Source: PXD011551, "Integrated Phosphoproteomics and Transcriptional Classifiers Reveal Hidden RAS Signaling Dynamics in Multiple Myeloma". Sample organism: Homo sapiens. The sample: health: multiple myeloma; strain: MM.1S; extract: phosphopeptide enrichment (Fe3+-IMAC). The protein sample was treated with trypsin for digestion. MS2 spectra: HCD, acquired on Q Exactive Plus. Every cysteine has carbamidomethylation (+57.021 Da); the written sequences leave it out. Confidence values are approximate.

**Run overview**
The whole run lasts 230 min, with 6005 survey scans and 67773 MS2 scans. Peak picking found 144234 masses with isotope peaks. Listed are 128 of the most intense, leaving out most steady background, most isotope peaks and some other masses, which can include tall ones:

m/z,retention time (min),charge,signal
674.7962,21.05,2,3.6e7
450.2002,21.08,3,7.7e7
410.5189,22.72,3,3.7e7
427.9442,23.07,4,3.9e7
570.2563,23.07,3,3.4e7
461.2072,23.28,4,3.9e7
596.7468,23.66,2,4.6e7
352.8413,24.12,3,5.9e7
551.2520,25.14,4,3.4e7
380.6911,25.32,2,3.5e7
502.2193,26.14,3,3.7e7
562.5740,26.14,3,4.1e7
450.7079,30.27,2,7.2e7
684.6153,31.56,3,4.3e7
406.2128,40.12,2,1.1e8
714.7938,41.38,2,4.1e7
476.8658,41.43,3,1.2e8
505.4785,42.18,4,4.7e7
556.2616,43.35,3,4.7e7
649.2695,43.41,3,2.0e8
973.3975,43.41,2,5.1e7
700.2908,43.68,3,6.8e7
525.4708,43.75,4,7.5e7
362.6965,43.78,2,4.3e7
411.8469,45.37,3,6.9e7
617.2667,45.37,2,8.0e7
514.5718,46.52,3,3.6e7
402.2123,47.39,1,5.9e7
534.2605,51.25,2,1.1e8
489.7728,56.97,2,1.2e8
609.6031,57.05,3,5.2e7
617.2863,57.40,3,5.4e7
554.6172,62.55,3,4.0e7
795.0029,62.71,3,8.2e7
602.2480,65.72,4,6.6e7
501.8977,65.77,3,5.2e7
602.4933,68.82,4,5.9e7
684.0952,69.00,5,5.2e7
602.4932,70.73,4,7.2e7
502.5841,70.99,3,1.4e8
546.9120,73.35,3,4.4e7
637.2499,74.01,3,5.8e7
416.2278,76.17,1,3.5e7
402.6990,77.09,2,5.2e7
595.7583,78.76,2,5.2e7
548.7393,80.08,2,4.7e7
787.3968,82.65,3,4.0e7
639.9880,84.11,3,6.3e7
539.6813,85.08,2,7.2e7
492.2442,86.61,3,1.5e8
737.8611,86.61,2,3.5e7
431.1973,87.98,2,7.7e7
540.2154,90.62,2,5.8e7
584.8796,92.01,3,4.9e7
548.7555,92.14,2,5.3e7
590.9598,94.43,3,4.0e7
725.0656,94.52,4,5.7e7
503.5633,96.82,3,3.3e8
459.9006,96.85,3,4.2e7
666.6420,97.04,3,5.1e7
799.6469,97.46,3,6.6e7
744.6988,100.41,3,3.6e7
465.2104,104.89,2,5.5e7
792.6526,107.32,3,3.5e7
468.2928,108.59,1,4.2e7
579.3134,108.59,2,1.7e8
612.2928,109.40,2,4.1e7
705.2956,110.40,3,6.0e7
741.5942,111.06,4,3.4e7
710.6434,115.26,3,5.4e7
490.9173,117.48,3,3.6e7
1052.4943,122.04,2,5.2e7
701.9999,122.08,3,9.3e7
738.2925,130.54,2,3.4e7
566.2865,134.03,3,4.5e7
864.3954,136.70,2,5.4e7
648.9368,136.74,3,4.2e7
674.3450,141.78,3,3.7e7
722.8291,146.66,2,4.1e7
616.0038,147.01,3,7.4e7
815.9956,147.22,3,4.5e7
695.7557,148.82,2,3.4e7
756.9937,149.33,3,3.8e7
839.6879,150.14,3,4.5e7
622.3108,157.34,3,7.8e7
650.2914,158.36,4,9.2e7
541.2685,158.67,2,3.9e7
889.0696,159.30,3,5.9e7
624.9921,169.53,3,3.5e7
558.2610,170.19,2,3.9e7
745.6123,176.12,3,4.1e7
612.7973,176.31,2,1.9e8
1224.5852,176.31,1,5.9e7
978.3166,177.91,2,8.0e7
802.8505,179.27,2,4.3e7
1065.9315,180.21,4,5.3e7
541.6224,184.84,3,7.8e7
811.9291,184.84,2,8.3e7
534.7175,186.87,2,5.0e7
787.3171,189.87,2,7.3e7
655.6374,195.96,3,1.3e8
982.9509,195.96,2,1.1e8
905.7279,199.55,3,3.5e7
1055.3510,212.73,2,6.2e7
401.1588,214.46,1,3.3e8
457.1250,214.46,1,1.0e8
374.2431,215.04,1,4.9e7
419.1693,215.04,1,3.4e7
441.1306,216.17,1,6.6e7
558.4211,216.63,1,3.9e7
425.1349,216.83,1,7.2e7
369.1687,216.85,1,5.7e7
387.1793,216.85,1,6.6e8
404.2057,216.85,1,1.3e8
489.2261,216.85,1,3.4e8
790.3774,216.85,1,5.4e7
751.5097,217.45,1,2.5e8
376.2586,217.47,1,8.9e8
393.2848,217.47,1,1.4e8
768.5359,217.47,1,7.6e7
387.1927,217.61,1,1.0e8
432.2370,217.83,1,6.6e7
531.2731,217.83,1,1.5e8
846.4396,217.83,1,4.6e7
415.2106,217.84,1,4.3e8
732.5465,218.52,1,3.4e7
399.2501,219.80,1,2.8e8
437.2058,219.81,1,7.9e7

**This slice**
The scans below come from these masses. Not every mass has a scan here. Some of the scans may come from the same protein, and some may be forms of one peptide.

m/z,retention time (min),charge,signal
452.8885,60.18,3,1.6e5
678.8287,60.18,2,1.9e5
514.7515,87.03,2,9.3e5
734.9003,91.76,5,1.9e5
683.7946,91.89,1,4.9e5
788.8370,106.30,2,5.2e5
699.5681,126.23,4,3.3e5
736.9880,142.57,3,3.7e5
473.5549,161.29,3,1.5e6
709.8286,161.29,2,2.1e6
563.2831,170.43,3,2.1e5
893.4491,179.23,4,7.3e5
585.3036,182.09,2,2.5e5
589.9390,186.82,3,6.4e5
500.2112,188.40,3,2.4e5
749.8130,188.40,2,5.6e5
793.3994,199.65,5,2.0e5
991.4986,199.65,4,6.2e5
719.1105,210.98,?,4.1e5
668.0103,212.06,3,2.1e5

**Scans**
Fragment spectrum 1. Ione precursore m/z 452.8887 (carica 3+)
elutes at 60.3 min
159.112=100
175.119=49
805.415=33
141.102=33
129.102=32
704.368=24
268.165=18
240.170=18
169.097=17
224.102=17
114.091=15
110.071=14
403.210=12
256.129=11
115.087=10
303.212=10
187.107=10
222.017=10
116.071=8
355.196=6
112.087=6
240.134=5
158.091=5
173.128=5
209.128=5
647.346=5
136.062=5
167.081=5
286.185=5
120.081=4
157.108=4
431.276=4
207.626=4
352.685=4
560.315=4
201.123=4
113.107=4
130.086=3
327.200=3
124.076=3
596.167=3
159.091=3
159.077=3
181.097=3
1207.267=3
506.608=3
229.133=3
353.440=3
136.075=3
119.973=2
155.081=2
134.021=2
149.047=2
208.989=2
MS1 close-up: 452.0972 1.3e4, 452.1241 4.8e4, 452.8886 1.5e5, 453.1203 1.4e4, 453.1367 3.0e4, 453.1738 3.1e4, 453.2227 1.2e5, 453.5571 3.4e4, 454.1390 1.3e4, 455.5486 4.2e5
Ions assigned:
- immonium R-NH3, 112.087
- y1-H2O+, 157.108
- y1-NH3+, 158.091
- TG internal, 159.077
- a2+, 159.112
- b2-H2O+, 169.097
- VT-CO internal, 173.128
- y1+, 175.119
- b2+, 187.107
- VT internal, 201.123
- y3-NH3++, 207.626
- b3-H3PO4+, 256.129
- y2-NH3+, 286.185
- y2+, 303.212
- y6++, 352.685
- b4-H3PO4+, 355.196
- y7++, 403.210
- y3+, 431.276
- y4+, 560.315
- y5+, 647.346
- y6+, 704.368
- y7+, 805.415
Peptide call: SVS[Phospho]VVTGSEQKR
Probability correct: 65%
Also possible: S[Phospho]VSVVTGSEQKR - 30%
Same sequence; the site is what is uncertain.
Source protein: Centrosomal protein of 131 kDa (CEP131, Q9UPN4)

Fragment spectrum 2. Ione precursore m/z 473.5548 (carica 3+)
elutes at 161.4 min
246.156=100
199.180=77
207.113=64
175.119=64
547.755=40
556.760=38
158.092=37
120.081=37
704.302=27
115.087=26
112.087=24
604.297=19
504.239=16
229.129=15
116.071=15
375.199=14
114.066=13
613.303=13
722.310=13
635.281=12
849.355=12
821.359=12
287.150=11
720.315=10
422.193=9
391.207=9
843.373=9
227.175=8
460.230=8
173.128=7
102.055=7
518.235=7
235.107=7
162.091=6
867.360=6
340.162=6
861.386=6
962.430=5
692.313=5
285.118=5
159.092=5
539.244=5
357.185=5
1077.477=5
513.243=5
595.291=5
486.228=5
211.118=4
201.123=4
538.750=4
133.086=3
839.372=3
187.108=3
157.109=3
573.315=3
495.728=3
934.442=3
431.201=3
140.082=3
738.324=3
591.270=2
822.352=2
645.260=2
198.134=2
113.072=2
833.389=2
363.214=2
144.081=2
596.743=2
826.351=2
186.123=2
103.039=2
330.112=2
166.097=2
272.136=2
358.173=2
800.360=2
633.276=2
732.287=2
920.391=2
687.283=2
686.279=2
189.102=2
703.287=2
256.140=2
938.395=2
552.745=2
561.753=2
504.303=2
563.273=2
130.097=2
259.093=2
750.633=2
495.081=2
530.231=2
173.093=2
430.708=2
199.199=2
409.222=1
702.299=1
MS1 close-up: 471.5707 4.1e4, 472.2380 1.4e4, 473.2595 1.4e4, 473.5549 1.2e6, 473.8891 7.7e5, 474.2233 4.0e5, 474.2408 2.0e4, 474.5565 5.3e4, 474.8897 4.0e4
Ions assigned:
- immonium E, 102.055
- immonium R-NH3, 112.087
- immonium F, 120.081
- y1-H2O+, 157.109
- y1-NH3+, 158.092
- y1+, 175.119
- a2+, 199.180
- b2+, 227.175
- y2-NH3+, 229.129
- y2+, 246.156
- EE internal, 259.093
- y3-H2O+, 357.185
- y3-NH3+, 358.173
- y3+, 375.199
- FRS internal, 391.207
- b7-H3PO4++, 409.222
- y7-H2O++, 430.708
- y7-NH3++, 431.201
- y4-H2O+, 486.228
- y4+, 504.239
- y8++, 513.243
- y9-H3PO4++, 547.755
- y9++, 596.743
- y10-H3PO4++, 604.297
- y5+, 635.281
- y6-H2O+, 704.302
- y6+, 722.310
- y7-NH3+, 861.386
Peptide call: LLS[Phospho]FRSMEEAR
Probability correct: 99%
Also possible: nothing close
Source protein: Zinc finger ZZ-type and EF-hand domain-containing protein 1 (ZZEF1, O43149)

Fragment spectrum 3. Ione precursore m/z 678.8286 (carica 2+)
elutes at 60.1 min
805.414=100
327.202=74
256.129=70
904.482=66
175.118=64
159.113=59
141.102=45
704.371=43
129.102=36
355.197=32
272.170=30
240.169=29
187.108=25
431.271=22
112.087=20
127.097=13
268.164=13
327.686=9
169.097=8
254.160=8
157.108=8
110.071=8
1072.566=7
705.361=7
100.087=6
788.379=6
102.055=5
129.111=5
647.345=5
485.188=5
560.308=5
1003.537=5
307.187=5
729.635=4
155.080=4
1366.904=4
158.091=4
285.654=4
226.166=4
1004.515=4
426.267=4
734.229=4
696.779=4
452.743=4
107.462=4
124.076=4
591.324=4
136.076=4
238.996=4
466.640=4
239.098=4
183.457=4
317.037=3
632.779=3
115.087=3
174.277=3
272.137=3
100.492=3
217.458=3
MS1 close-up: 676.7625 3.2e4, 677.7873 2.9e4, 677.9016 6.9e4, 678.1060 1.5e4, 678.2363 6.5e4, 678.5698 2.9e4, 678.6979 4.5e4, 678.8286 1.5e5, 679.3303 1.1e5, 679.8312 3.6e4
Ions assigned:
- immonium E, 102.055
- immonium R-NH3, 112.087
- y1-H2O+, 157.108
- y1-NH3+, 158.091
- a2+, 159.113
- b2-H2O+, 169.097
- y1+, 175.118
- b2+, 187.108
- b3-H3PO4+, 256.129
- b4-H3PO4+, 355.197
- y3+, 431.271
- y8++, 452.743
- y4+, 560.308
- y5+, 647.345
- y6+, 704.371
- y7-NH3+, 788.379
- y7+, 805.414
- y8+, 904.482
- y10-H3PO4+, 1072.566
Peptide call: SVS[Phospho]VVTGSEQKR
Probability correct: 95%
Also possible: nothing close
Source protein: Centrosomal protein of 131 kDa (CEP131, Q9UPN4)

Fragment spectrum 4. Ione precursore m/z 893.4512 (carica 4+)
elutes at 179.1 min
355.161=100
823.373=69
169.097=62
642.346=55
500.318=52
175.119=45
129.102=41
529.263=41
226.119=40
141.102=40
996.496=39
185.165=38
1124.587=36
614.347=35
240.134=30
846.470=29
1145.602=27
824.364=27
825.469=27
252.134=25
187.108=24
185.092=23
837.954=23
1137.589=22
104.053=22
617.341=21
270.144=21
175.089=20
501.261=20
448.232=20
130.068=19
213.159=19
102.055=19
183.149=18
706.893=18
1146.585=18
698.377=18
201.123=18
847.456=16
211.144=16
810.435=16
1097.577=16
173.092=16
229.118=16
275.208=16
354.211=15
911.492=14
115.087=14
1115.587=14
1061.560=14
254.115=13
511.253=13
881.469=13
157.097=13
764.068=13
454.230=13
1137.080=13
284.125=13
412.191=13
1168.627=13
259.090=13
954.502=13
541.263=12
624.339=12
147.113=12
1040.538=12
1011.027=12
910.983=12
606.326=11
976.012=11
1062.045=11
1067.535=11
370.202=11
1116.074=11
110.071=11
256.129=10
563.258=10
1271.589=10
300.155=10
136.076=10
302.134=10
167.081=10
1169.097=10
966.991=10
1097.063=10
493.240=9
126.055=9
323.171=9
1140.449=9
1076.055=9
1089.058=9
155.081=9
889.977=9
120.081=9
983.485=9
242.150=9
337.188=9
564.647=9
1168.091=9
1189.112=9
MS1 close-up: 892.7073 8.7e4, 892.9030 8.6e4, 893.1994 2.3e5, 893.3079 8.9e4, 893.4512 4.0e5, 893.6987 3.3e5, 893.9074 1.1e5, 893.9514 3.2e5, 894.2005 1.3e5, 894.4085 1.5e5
Ions assigned:
- immonium E, 102.055
- immonium F, 120.081
- y1+, 175.119
- a2+, 183.149
- b2+, 211.144
- PAA internal, 240.134
- y4-NH3++, 252.134
- SPA internal, 256.129
- PAT internal, 270.144
- DVS-H2O internal, 284.125
- TPT internal, 300.155
- DVS internal, 302.134
- PAAD internal, 355.161
- b5-H2O+, 454.230
- b6-H2O+, 511.253
- b6+, 529.263
- PAADVS internal, 541.263
- a7+, 614.347
- y5+, 617.341
- b7-H2O+, 624.339
- b7+, 642.346
- y12-NH3++, 698.377
- y12++, 706.893
- b9+, 810.435
- y15-H3PO4++, 846.470
- b10+, 881.469
- y16-H3PO4++, 910.983
- y16-H3PO4++ isotope, 911.492
- b11+, 996.496
- y18-H3PO4++, 1011.027
- y19-H3PO4++, 1061.560
- y20-H3PO4++, 1097.063
- y21-H3PO4++, 1145.602
- y22-H3PO4++, 1189.112
Peptide call: LPSSSGLPAADVSPATAEEPLS[Phospho]PSTPTRRPPFTR via the M+1 peak
Probability correct: 90%
Also possible: nothing close
Source protein: Zinc finger ZZ-type and EF-hand domain-containing protein 1 (ZZEF1, O43149)

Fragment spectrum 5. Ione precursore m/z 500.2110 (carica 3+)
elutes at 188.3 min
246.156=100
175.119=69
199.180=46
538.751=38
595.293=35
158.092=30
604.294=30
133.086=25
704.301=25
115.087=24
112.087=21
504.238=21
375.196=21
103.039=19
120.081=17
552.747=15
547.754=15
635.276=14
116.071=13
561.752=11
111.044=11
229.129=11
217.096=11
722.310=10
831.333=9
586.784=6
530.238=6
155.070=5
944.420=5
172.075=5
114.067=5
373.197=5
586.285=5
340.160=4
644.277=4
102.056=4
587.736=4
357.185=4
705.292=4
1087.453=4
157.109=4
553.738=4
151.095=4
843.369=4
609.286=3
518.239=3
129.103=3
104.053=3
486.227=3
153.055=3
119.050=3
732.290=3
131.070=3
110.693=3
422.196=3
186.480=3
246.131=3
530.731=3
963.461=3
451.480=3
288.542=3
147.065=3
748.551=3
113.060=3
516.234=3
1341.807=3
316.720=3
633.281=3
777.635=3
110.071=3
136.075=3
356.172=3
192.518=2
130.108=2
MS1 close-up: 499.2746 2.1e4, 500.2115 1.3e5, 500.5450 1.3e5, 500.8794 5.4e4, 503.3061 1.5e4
Relative to scan 2, the neutral mass is about 79.97 Da heavier. The peaks in common include that scan's y1+, y2+, y3+, y4+ and y5+.
Ions assigned:
- immonium E, 102.056
- immonium M, 104.053
- immonium R-NH3, 112.087
- immonium F, 120.081
- y1-H2O+, 157.109
- y1-NH3+, 158.092
- y1+, 175.119
- a2+, 199.180
- y2-NH3+, 229.129
- y2+, 246.156
- y3-H2O+, 357.185
- y3+, 375.196
- y4-H2O+, 486.227
- y4+, 504.238
- y9-H3PO4++, 587.736
- y5+, 635.276
- y10-H3PO4++, 644.277
- y6-H3PO4+, 704.301
Peptide call: LLS[Phospho]FRS[Phospho]MEEAR
Probability correct: 98%
Also possible: nothing close
Source protein: Zinc finger ZZ-type and EF-hand domain-containing protein 1 (ZZEF1, O43149)

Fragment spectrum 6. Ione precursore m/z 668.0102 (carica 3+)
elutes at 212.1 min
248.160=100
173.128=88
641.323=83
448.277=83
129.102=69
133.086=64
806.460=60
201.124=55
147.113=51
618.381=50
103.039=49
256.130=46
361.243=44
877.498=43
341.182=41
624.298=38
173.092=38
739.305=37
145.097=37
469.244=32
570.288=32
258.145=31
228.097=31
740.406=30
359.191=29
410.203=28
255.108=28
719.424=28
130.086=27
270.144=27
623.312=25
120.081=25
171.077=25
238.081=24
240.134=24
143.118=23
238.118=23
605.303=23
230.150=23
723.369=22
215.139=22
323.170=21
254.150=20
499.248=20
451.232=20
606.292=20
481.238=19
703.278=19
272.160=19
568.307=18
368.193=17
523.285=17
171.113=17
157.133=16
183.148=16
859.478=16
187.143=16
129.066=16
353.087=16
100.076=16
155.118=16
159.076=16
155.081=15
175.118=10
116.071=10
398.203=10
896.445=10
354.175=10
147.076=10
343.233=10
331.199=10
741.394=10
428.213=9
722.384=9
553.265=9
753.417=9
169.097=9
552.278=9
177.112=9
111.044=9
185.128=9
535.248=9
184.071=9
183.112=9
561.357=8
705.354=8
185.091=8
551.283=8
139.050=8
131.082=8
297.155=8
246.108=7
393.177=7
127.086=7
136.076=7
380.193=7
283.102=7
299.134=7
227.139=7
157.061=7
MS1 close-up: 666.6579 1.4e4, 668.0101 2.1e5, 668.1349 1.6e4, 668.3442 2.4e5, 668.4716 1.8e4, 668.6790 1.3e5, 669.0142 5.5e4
Ions assigned:
- y2-NH3++, 116.071
- y1-H2O+, 129.102
- y1-NH3+, 130.086
- a2+, 145.097
- y1+, 147.113
- b2-H2O+, 155.081
- b2+, 173.092
- STG-H2O internal, 228.097
- y2-H2O+, 230.150
- AVS-H2O internal, 240.134
- STG internal, 246.108
- y2+, 248.160
- SLA-H2O internal, 254.150
- b3-H2O+, 256.130
- AVS internal, 258.145
- SLA internal, 272.160
- y3-H2O+, 343.233
- S[Phospho]NA internal, 353.087
- SSLA internal, 359.191
- y3+, 361.243
- y4+, 448.277
- y5+, 561.357
- b6-H3PO4+, 570.288
- y6+, 618.381
- b7-H3PO4+, 641.323
- y7+, 719.424
- b7+, 739.305
- y8+, 806.460
- y9+, 877.498
Peptide call: ATTLS[Phospho]NAVSSLASTGLSLTK
Probability correct: 60%
Also possible: ATT[Phospho]LSNAVSSLASTGLSLTK - 35%; AT[Phospho]TLSNAVSSLASTGLSLTK - 5%
Same sequence; the site is what is uncertain.
Source protein: Phosphatidylinositol-binding clathrin assembly protein (PICALM, Q13492)

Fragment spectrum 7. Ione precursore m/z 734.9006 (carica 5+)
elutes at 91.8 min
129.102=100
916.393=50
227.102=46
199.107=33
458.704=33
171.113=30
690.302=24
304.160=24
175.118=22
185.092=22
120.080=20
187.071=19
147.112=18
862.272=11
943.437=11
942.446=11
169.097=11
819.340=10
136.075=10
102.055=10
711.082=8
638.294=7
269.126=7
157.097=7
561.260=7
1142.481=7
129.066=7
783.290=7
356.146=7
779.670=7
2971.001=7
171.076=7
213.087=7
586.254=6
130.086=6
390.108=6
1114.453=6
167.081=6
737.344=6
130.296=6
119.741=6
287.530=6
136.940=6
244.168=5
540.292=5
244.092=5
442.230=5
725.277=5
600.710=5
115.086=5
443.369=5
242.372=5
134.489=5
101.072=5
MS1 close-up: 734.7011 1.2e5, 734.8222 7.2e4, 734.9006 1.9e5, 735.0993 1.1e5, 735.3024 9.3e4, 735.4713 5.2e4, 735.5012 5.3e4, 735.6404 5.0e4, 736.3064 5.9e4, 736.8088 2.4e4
Ions assigned:
- a1+, 101.072
- immonium E, 102.055
- y1+, 175.118
- y2+, 304.160
- EPE internal, 356.146
- y7++, 458.704
- y4+, 561.260
- y5+, 690.302
- b20+++, 725.277
- y6+, 819.340
- y7+, 916.393
- y9+, 1142.481
Peptide call: QRSDDES[Phospho]PSTSSGSSDADQRDPAAPEPEEQEER via the M+1 peak
Probability correct: 40%
Also possible: QRS[Phospho]DDESPSTSSGSSDADQRDPAAPEPEEQEER via the M+1 peak - 20%; QRSDDESPS[Phospho]TSSGSSDADQRDPAAPEPEEQEER via the M+1 peak - 5%; QRSDDESPSTS[Phospho]SGSSDADQRDPAAPEPEEQEER via the M+1 peak - 5%; something else - 30%
Same sequence; the site is what is uncertain.
Source protein: Ubiquitin-conjugating enzyme E2 E3 (UBE2E3, Q969T4), if the peptide is right

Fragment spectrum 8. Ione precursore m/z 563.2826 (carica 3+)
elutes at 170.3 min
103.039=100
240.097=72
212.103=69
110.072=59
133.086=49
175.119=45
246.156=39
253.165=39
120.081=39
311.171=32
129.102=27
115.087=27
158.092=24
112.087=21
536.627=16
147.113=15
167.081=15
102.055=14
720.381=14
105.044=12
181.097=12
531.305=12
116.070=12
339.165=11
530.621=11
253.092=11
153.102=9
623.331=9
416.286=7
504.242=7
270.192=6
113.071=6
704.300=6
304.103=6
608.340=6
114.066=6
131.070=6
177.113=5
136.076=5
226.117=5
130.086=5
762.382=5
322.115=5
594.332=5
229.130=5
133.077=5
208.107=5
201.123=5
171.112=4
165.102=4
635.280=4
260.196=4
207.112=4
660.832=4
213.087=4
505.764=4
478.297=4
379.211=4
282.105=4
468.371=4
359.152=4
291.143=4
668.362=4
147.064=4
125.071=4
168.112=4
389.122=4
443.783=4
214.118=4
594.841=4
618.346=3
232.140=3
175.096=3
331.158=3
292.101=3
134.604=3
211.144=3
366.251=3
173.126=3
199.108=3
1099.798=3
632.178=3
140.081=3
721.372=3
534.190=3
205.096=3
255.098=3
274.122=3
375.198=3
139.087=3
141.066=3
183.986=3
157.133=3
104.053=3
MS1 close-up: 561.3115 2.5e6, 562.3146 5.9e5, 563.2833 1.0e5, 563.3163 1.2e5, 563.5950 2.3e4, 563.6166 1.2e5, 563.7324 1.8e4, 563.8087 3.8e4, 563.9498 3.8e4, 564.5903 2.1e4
Relative to scan 5, this peptide measures about 189.21 Da heavier. Recurring here: that scan's y1+, y2+, y3+, y4+ and y5+.
Ions assigned:
- immonium E, 102.055
- immonium M, 104.053
- immonium R-NH3, 112.087
- immonium F, 120.081
- y1-NH3+, 158.092
- y1+, 175.119
- y2-NH3+, 229.130
- y2+, 246.156
- b2-NH3+, 253.165
- b2+, 270.192
- b3-NH3+, 366.251
- y3+, 375.198
- b7++, 443.783
- b8-H3PO4++, 478.297
- y4+, 504.242
- parent-H3PO4+++, 530.621
- b10-H3PO4++, 608.340
- y5+, 635.280
- y11-H3PO4++, 660.832
- y6-H3PO4+, 704.300
Peptide call: LRLLSFRS[Phospho]MEEAR
Probability correct: 95%
Also possible: nothing close
Source protein: Zinc finger ZZ-type and EF-hand domain-containing protein 1 (ZZEF1, O43149)

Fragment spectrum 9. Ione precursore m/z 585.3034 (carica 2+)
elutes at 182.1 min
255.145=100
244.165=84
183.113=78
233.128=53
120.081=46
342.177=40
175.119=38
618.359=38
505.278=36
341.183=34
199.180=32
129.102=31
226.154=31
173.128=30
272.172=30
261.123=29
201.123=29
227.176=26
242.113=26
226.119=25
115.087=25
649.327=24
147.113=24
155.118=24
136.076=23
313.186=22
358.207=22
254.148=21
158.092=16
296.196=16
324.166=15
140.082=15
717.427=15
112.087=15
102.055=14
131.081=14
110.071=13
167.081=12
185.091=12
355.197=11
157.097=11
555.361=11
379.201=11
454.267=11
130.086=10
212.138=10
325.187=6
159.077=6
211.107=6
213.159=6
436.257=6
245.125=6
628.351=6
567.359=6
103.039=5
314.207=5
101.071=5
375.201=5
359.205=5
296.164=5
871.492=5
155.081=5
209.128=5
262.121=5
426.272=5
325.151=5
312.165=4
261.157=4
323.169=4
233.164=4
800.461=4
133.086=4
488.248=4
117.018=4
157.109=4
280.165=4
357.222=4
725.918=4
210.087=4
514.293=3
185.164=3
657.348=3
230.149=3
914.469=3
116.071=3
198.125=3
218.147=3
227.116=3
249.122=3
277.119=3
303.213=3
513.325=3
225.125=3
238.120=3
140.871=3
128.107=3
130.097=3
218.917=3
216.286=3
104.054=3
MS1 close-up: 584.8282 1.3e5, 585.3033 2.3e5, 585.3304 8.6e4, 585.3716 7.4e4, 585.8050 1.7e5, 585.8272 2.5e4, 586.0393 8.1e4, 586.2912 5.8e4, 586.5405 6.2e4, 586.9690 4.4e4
Ions assigned:
- immonium F, 120.081
- y1-H2O+, 129.102
- y1-NH3+, 130.086
- y1+, 147.113
- a2+, 173.128
- b2-H2O+, 183.113
- b2+, 201.123
- y2-H2O+, 226.154
- y2+, 244.165
- b3-H2O+, 254.148
- y3-NH3+, 341.183
- b4-H3PO4+, 355.197
- y3+, 358.207
- IFN internal, 375.201
- y8-H3PO4++, 436.257
- b5-H3PO4+, 454.267
- y4-NH3+, 488.248
- y4+, 505.278
- y5+, 618.359
- y6+, 717.427
- y7-H3PO4+, 800.461
Peptide call: LSAT[Phospho]VIFNPK
Probability correct: 80%
Also possible: LS[Phospho]ATVIFNPK - 20%
Same sequence; the site is what is uncertain.
Source protein: Lateral signaling target protein 2 homolog (ZFYVE28, Q9HCC9)

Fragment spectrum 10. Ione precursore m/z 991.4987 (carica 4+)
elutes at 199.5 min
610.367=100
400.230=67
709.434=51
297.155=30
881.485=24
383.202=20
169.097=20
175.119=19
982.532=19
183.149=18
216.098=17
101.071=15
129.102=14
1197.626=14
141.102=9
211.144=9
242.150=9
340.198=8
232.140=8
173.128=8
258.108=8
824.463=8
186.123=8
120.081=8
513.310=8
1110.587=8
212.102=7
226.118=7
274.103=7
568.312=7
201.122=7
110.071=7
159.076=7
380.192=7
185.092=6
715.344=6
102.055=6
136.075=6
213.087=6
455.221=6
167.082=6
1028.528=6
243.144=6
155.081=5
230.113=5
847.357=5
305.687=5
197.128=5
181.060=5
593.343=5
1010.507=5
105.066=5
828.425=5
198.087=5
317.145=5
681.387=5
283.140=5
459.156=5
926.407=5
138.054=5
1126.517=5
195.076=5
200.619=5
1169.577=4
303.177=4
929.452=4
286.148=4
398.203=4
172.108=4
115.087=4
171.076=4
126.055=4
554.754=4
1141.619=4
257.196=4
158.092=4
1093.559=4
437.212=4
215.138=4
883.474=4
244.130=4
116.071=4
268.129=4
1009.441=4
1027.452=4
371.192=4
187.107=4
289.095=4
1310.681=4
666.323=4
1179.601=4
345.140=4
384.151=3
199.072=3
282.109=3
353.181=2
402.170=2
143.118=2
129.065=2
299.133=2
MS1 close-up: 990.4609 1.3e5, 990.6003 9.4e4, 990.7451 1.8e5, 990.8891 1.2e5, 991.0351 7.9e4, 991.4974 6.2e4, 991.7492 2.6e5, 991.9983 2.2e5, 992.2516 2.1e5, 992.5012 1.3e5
Ions assigned:
- immonium Q, 101.071
- immonium E, 102.055
- AG internal, 129.065
- b2++, 129.102
- PA-CO internal, 141.102
- y1-NH3+, 158.092
- TG internal, 159.076
- PA internal, 169.097
- TV-CO internal, 173.128
- y1+, 175.119
- LP-CO internal, 183.149
- VP internal, 197.128
- SQ-H2O internal, 198.087
- y4++, 200.619
- TV internal, 201.122
- LP internal, 211.144
- QT-H2O internal, 212.102
- LT internal, 215.138
- SQ internal, 216.098
- PAG internal, 226.118
- QT internal, 230.113
- y2+, 232.140
- IQ internal, 242.150
- b2+, 257.196
- QE internal, 258.108
- TGD internal, 274.103
- y3-NH3+, 286.148
- QC internal, 289.095
- PAQ internal, 297.155
- TSQ-H2O internal, 299.133
- y3+, 303.177
- y6++, 305.687
- TSQ internal, 317.145
- SQE internal, 345.140
- QEL-H2O internal, 353.181
- QEL internal, 371.192
- y4-NH3+, 383.202
- PAQT internal, 398.203
- y4+, 400.230
- PAQTG internal, 455.221
- y5+, 513.310
- b9-H2O++, 554.754
- PAQTGL internal, 568.312
- y6-NH3+, 593.343
- y6+, 610.367
- y7+, 709.434
- b6-H3PO4+, 715.344
- y8+, 824.463
- b7-H3PO4+, 828.425
- y9+, 881.485
- b7+, 926.407
- y10+, 982.532
- b8-H2O+, 1009.441
- b8+, 1027.452
- y11-NH3+, 1093.559
- y11+, 1110.587
- b9+, 1126.517
- b10-H3PO4+, 1141.619
- y12-H2O+, 1179.601
- y12+, 1197.626
Peptide call: KKS[Phospho]MEELTVIQCTSQELPAQTGLLSQTGDVPLPAGR
Probability correct: 98%
Also possible: nothing close
Source protein: Uncharacterized protein FLJ45252 (Q6ZSR9)

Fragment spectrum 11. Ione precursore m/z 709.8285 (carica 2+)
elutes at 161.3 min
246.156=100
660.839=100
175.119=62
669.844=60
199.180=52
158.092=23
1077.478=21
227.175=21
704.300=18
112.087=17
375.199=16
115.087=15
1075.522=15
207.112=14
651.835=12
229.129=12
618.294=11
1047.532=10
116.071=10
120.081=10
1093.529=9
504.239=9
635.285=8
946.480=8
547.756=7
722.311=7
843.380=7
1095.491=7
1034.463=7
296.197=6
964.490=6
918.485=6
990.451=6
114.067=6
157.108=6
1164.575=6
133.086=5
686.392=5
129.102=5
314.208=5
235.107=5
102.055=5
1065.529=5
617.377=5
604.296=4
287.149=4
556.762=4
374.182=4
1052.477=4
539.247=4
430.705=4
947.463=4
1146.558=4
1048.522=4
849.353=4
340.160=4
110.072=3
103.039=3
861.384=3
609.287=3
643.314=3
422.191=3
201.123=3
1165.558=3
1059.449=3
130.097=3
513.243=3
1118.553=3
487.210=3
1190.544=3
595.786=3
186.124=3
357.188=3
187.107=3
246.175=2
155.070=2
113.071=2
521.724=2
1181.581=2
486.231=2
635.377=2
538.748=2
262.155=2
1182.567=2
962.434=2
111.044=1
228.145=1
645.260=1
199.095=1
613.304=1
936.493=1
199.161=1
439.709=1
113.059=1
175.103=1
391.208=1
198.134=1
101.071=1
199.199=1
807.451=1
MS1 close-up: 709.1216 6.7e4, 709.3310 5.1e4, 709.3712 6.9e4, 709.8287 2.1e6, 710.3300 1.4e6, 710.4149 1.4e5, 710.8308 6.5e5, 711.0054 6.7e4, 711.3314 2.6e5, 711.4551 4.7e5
Same neutral mass as scan 2, at another charge and at about the same time. A modification may sit on another residue here, which would move the fragments between the two sites. The peaks in common include scan 2's b2+, y1+, y2+, y3+, y4+ and y5+.
Ions assigned:
- immonium E, 102.055
- immonium R-NH3, 112.087
- immonium F, 120.081
- y1-H2O+, 157.108
- y1-NH3+, 158.092
- y1+, 175.119
- a2+, 199.180
- LS internal, 201.123
- SF-CO internal, 207.112
- b2+, 227.175
- y2-H2O+, 228.145
- y2-NH3+, 229.129
- SF internal, 235.107
- y2+, 246.156
- b3-H2O+, 296.197
- b3+, 314.208
- y3-H2O+, 357.188
- y3+, 375.199
- SFR internal, 391.208
- y7-H3PO4++, 430.705
- y4-H2O+, 486.231
- y4-NH3+, 487.210
- y4+, 504.239
- y9-H3PO4++, 547.756
- y10-H3PO4++, 604.296
- b5+, 617.377
- y5+, 635.285
- parent-H3PO4++, 660.839
- b6-H3PO4+, 686.392
- y6-H3PO4+, 704.300
- b8-H3PO4+, 946.480
- b9-H3PO4+, 1075.522
- b10-H3PO4+, 1146.558
Peptide call: LLSFRS[Phospho]MEEAR
Probability correct: 60%
Also possible: LLS[Phospho]FRSMEEAR - 35%
Same sequence; the site is what is uncertain.
Source protein: Zinc finger ZZ-type and EF-hand domain-containing protein 1 (ZZEF1, O43149)

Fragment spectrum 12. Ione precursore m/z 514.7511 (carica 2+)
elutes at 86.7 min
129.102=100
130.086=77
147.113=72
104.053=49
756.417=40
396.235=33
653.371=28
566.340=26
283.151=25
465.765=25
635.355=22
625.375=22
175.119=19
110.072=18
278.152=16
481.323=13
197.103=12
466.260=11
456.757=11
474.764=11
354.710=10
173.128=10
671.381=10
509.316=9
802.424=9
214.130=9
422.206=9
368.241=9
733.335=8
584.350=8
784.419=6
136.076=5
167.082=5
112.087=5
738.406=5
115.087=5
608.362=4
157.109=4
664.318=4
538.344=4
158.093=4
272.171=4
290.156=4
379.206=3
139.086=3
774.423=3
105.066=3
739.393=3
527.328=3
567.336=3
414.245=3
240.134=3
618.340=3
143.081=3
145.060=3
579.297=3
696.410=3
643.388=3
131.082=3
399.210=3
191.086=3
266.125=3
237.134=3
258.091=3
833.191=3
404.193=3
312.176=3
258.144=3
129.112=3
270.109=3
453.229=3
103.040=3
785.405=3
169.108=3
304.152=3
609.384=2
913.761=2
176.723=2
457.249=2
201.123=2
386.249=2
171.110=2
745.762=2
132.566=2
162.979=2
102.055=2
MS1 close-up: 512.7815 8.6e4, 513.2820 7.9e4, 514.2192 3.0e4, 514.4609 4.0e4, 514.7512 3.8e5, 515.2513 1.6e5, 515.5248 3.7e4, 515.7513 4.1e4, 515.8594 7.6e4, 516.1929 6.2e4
Ions assigned:
- immonium M, 104.053
- immonium R-NH3, 112.087
- y1-H2O+, 129.102
- a1+, 129.112
- y1-NH3+, 130.086
- GS internal, 145.060
- y1+, 147.113
- b2-NH3+, 197.103
- b2+, 214.130
- LGS-H2O internal, 240.134
- LGS internal, 258.144
- y2+, 278.152
- b3-H3PO4+, 283.151
- b5++, 304.152
- b4-H3PO4+, 396.235
- y4-H2O+, 404.193
- y4+, 422.206
- parent-H3PO4++, 465.765
- b5-H3PO4+, 509.316
- b6-H3PO4+, 566.340
- b7-H3PO4+, 653.371
- b6+, 664.318
- b7-H2O+, 733.335
- y8-H3PO4+, 774.423
- b8-H3PO4+, 784.419
Peptide call: RGS[Phospho]LLGSMK
Probability correct: 99%
Also possible: nothing close
Source protein: Junctophilin-1 (JPH1, Q9HDC5)

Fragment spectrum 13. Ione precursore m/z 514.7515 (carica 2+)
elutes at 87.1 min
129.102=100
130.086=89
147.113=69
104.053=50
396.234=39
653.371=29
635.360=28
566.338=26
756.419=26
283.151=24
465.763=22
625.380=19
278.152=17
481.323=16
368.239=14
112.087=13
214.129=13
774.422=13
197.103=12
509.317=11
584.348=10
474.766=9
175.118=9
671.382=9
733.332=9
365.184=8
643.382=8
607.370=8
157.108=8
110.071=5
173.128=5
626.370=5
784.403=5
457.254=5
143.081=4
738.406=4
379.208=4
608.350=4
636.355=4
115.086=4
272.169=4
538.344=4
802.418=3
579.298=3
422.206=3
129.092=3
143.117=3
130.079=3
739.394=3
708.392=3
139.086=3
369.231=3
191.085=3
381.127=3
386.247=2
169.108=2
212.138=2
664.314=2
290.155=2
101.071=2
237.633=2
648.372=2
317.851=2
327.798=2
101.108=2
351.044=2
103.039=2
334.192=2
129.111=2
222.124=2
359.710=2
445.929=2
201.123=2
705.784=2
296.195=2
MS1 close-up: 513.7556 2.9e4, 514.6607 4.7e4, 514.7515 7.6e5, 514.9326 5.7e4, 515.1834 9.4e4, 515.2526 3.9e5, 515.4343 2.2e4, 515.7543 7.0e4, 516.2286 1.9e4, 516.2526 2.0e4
The same precursor as scan 12 and at about the same time. The peaks in common include that scan's b2+, b6+, y1+, y2+ and y4+.
Ions assigned:
- immonium K, 101.108
- immonium M, 104.053
- immonium R-NH3, 112.087
- y1-H2O+, 129.102
- y1-NH3+, 130.086
- y1+, 147.113
- b2-NH3+, 197.103
- b2+, 214.129
- y2+, 278.152
- b3-H3PO4+, 283.151
- y3+, 365.184
- b3+, 381.127
- b4-H3PO4+, 396.234
- y4+, 422.206
- parent-H3PO4++, 465.763
- b5-H3PO4+, 509.317
- b6-H3PO4+, 566.338
- y6+, 648.372
- b7-H3PO4+, 653.371
- b6+, 664.314
- b7-H2O+, 733.332
- y8-H3PO4+, 774.422
Peptide call: RGS[Phospho]LLGSMK
Probability correct: 99%
Also possible: nothing close
Source protein: Junctophilin-1 (JPH1, Q9HDC5)

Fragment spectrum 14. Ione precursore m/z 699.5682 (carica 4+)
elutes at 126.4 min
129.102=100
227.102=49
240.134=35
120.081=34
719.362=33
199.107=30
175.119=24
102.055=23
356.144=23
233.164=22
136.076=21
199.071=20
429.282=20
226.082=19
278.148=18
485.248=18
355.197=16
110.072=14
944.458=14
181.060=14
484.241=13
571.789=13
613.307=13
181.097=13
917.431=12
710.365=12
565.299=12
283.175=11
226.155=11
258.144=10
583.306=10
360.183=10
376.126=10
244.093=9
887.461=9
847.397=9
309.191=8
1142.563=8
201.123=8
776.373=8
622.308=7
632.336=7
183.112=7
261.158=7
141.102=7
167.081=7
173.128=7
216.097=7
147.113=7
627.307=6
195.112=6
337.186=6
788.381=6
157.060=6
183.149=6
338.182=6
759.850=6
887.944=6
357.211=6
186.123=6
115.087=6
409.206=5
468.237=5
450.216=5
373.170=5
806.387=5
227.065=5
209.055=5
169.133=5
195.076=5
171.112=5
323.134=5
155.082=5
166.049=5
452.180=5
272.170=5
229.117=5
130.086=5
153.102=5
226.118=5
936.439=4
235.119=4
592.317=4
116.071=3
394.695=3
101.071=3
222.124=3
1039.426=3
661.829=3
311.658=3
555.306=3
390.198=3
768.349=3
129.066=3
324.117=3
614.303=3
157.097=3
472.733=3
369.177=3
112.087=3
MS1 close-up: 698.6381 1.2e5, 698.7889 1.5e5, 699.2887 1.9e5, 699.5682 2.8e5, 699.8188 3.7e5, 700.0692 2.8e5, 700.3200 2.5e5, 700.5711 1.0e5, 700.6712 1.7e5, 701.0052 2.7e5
Ions assigned:
- a1+, 102.055
- immonium H, 110.072
- immonium R-NH3, 112.087
- immonium F, 120.081
- immonium Y, 136.076
- y1+, 175.119
- a2+, 216.097
- b2-H2O+, 226.082
- b2-NH3+, 227.065
- b2+, 244.093
- y4++, 311.658
- b3-H2O+, 323.134
- b3-NH3+, 324.117
- PEK-H2O internal, 337.186
- y2+, 338.182
- PEK internal, 355.197
- PEE internal, 356.144
- EKV internal, 357.211
- y5++, 360.183
- PPT[Phospho] internal, 376.126
- y6-H3PO4++, 394.695
- b4-H2O+, 452.180
- PEEK internal, 484.241
- y3+, 485.248
- y9-H3PO4++, 571.789
- PEEKV internal, 583.306
- y4+, 622.308
- y5+, 719.362
- y6-H3PO4+, 788.381
- y7-H3PO4+, 917.431
- y15-H3PO4++, 936.439
- y9-H3PO4+, 1142.563
Peptide call: ENPEEKVPEKPPT[Phospho]PKES[Phospho]PHFYR
Probability correct: 90%
Also possible: nothing close
Source protein: Junctophilin-1 (JPH1, Q9HDC5)

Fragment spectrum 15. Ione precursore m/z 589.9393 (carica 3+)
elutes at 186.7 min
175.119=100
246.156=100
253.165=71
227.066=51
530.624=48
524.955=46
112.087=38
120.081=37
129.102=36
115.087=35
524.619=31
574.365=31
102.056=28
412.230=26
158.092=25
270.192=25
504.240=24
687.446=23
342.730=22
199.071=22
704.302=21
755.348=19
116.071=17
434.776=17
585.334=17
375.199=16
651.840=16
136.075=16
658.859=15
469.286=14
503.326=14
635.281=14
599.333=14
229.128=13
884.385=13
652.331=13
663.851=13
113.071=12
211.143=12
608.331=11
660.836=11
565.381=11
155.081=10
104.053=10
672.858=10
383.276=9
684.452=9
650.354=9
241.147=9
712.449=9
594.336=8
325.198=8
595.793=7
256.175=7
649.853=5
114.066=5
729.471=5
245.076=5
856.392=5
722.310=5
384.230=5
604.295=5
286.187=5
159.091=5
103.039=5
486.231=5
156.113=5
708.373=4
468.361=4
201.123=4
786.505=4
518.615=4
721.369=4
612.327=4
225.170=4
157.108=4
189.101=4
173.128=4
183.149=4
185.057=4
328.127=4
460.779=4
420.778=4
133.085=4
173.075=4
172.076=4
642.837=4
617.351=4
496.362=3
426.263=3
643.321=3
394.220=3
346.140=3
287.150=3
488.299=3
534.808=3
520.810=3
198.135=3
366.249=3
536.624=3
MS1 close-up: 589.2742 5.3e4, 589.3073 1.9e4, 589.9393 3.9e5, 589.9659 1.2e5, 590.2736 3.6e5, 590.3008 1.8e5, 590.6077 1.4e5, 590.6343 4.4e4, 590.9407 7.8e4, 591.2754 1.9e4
Against scan 8, this peptide measures about 79.97 Da heavier. The peaks in common include scan 8's b2+, y1+, y2+, y3+, y4+ and y5+.
Ions assigned:
- immonium E, 102.056
- immonium M, 104.053
- immonium R-NH3, 112.087
- immonium F, 120.081
- y1-H2O+, 157.108
- y1-NH3+, 158.092
- y1+, 175.119
- y2-NH3+, 229.128
- y2+, 246.156
- b2-NH3+, 253.165
- b2+, 270.192
- b3-NH3+, 366.249
- y3+, 375.199
- b3+, 383.276
- b7-H3PO4++, 434.776
- y4-H2O+, 486.231
- b4+, 496.362
- y4+, 504.240
- b5-H3PO4+, 565.381
- y5+, 635.281
- y6-H3PO4+, 704.302
- b6-H3PO4+, 712.449
Peptide call: LRLLS[Phospho]FRS[Phospho]MEEAR
Probability correct: 99%
Also possible: nothing close
Source protein: Zinc finger ZZ-type and EF-hand domain-containing protein 1 (ZZEF1, O43149)

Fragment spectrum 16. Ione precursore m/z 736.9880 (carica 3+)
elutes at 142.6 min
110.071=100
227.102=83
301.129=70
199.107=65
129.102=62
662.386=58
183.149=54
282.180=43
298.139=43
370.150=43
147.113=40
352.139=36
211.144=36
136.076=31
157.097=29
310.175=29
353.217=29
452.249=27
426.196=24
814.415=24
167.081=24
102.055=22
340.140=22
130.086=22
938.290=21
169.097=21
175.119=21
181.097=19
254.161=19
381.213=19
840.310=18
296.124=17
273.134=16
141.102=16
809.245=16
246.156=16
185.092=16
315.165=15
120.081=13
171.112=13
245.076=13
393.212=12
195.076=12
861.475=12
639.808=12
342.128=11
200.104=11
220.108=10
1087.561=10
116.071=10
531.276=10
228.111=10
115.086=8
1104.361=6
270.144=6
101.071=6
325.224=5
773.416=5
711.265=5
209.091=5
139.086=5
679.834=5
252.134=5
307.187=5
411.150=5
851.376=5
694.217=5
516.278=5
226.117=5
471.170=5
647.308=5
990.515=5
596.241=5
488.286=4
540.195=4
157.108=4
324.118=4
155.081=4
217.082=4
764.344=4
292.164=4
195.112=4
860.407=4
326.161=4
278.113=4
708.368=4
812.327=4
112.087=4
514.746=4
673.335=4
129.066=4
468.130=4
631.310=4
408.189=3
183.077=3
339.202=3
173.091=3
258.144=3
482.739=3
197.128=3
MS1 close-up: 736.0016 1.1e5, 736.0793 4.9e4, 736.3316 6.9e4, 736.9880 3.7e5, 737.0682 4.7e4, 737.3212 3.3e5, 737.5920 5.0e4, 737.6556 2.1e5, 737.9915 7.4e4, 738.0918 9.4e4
Ions assigned:
- immonium Q, 101.071
- immonium E, 102.055
- immonium H, 110.071
- y1-H2O+, 129.102
- y1-NH3+, 130.086
- immonium Y, 136.076
- y1+, 147.113
- a2+, 273.134
- PIA internal, 282.180
- y2-H2O+, 292.164
- PEA internal, 298.139
- b2+, 301.129
- y2+, 310.175
- PED-H2O internal, 324.118
- QPI internal, 339.202
- PED internal, 342.128
- PIAA internal, 353.217
- b3-H3PO4+, 370.150
- y3+, 381.213
- PEAQ internal, 426.196
- y4+, 452.249
- b3+, 468.130
- PEDE internal, 471.170
- PIAAY internal, 516.278
- b5-H3PO4+, 596.241
- y6+, 662.386
- b5+, 694.217
- b6-H3PO4+, 711.265
- y7-NH3+, 773.416
- b6+, 809.245
- b7-H3PO4+, 840.310
- y8+, 861.475
- b7+, 938.290
- y9+, 990.515
- y10+, 1087.561
- b9-H2O+, 1104.361
Peptide call: HYS[Phospho]PEDEPSPEAQPIAAYK
Probability correct: 99%
Also possible: nothing close
Source protein: Uncharacterized protein FLJ45252 (Q6ZSR9)

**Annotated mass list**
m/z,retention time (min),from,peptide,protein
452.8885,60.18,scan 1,SVS[Phospho]VVTGSEQKR (site uncertain),CEP131
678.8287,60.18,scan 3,SVS[Phospho]VVTGSEQKR,CEP131
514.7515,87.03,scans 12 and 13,RGS[Phospho]LLGSMK,JPH1
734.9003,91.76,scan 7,QRSDDES[Phospho]PSTSSGSSDADQRDPAAPEPEEQEER via the M+1 peak (only a guess),"UBE2E3, if the peptide is right"
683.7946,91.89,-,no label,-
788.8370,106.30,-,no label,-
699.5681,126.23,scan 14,ENPEEKVPEKPPT[Phospho]PKES[Phospho]PHFYR,JPH1
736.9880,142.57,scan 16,HYS[Phospho]PEDEPSPEAQPIAAYK,Uncharacterized protein FLJ45252 (Q6ZSR9)
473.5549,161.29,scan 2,LLS[Phospho]FRSMEEAR,ZZEF1
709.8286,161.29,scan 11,LLSFRS[Phospho]MEEAR (site uncertain),ZZEF1
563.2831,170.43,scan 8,LRLLSFRS[Phospho]MEEAR,ZZEF1
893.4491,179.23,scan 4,LPSSSGLPAADVSPATAEEPLS[Phospho]PSTPTRRPPFTR via the M+1 peak,ZZEF1
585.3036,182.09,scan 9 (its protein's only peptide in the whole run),LSAT[Phospho]VIFNPK (site uncertain),ZFYVE28 (rests on one peptide)
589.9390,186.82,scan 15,LRLLS[Phospho]FRS[Phospho]MEEAR,ZZEF1
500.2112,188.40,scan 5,LLS[Phospho]FRS[Phospho]MEEAR,ZZEF1
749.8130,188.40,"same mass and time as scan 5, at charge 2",LLS[Phospho]FRS[Phospho]MEEAR,ZZEF1
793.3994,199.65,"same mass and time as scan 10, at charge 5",KKS[Phospho]MEELTVIQCTSQELPAQTGLLSQTGDVPLPAGR,Uncharacterized protein FLJ45252 (Q6ZSR9)
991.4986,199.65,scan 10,KKS[Phospho]MEELTVIQCTSQELPAQTGLLSQTGDVPLPAGR,Uncharacterized protein FLJ45252 (Q6ZSR9)
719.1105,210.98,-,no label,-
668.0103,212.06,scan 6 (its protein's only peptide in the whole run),ATTLS[Phospho]NAVSSLASTGLSLTK (site uncertain),PICALM (rests on one peptide)

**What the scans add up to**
- Scans 2, 4, 5, 8, 11 and 15: 3 peptides of Zinc finger ZZ-type and EF-hand domain-containing protein 1 (ZZEF1, O43149). These scans cover residues 1497-1530 and 1533-1545 of its 2961 residues.
- Scans 10 and 16: 2 peptides of Uncharacterized protein FLJ45252 (Q6ZSR9). These scans cover residues 173-208 and 292-310 of its 355 residues.
- Scans 12, 13 and 14: 2 peptides of Junctophilin-1 (JPH1, Q9HDC5). These scans cover residues 214-222 and 436-457 of its 661 residues.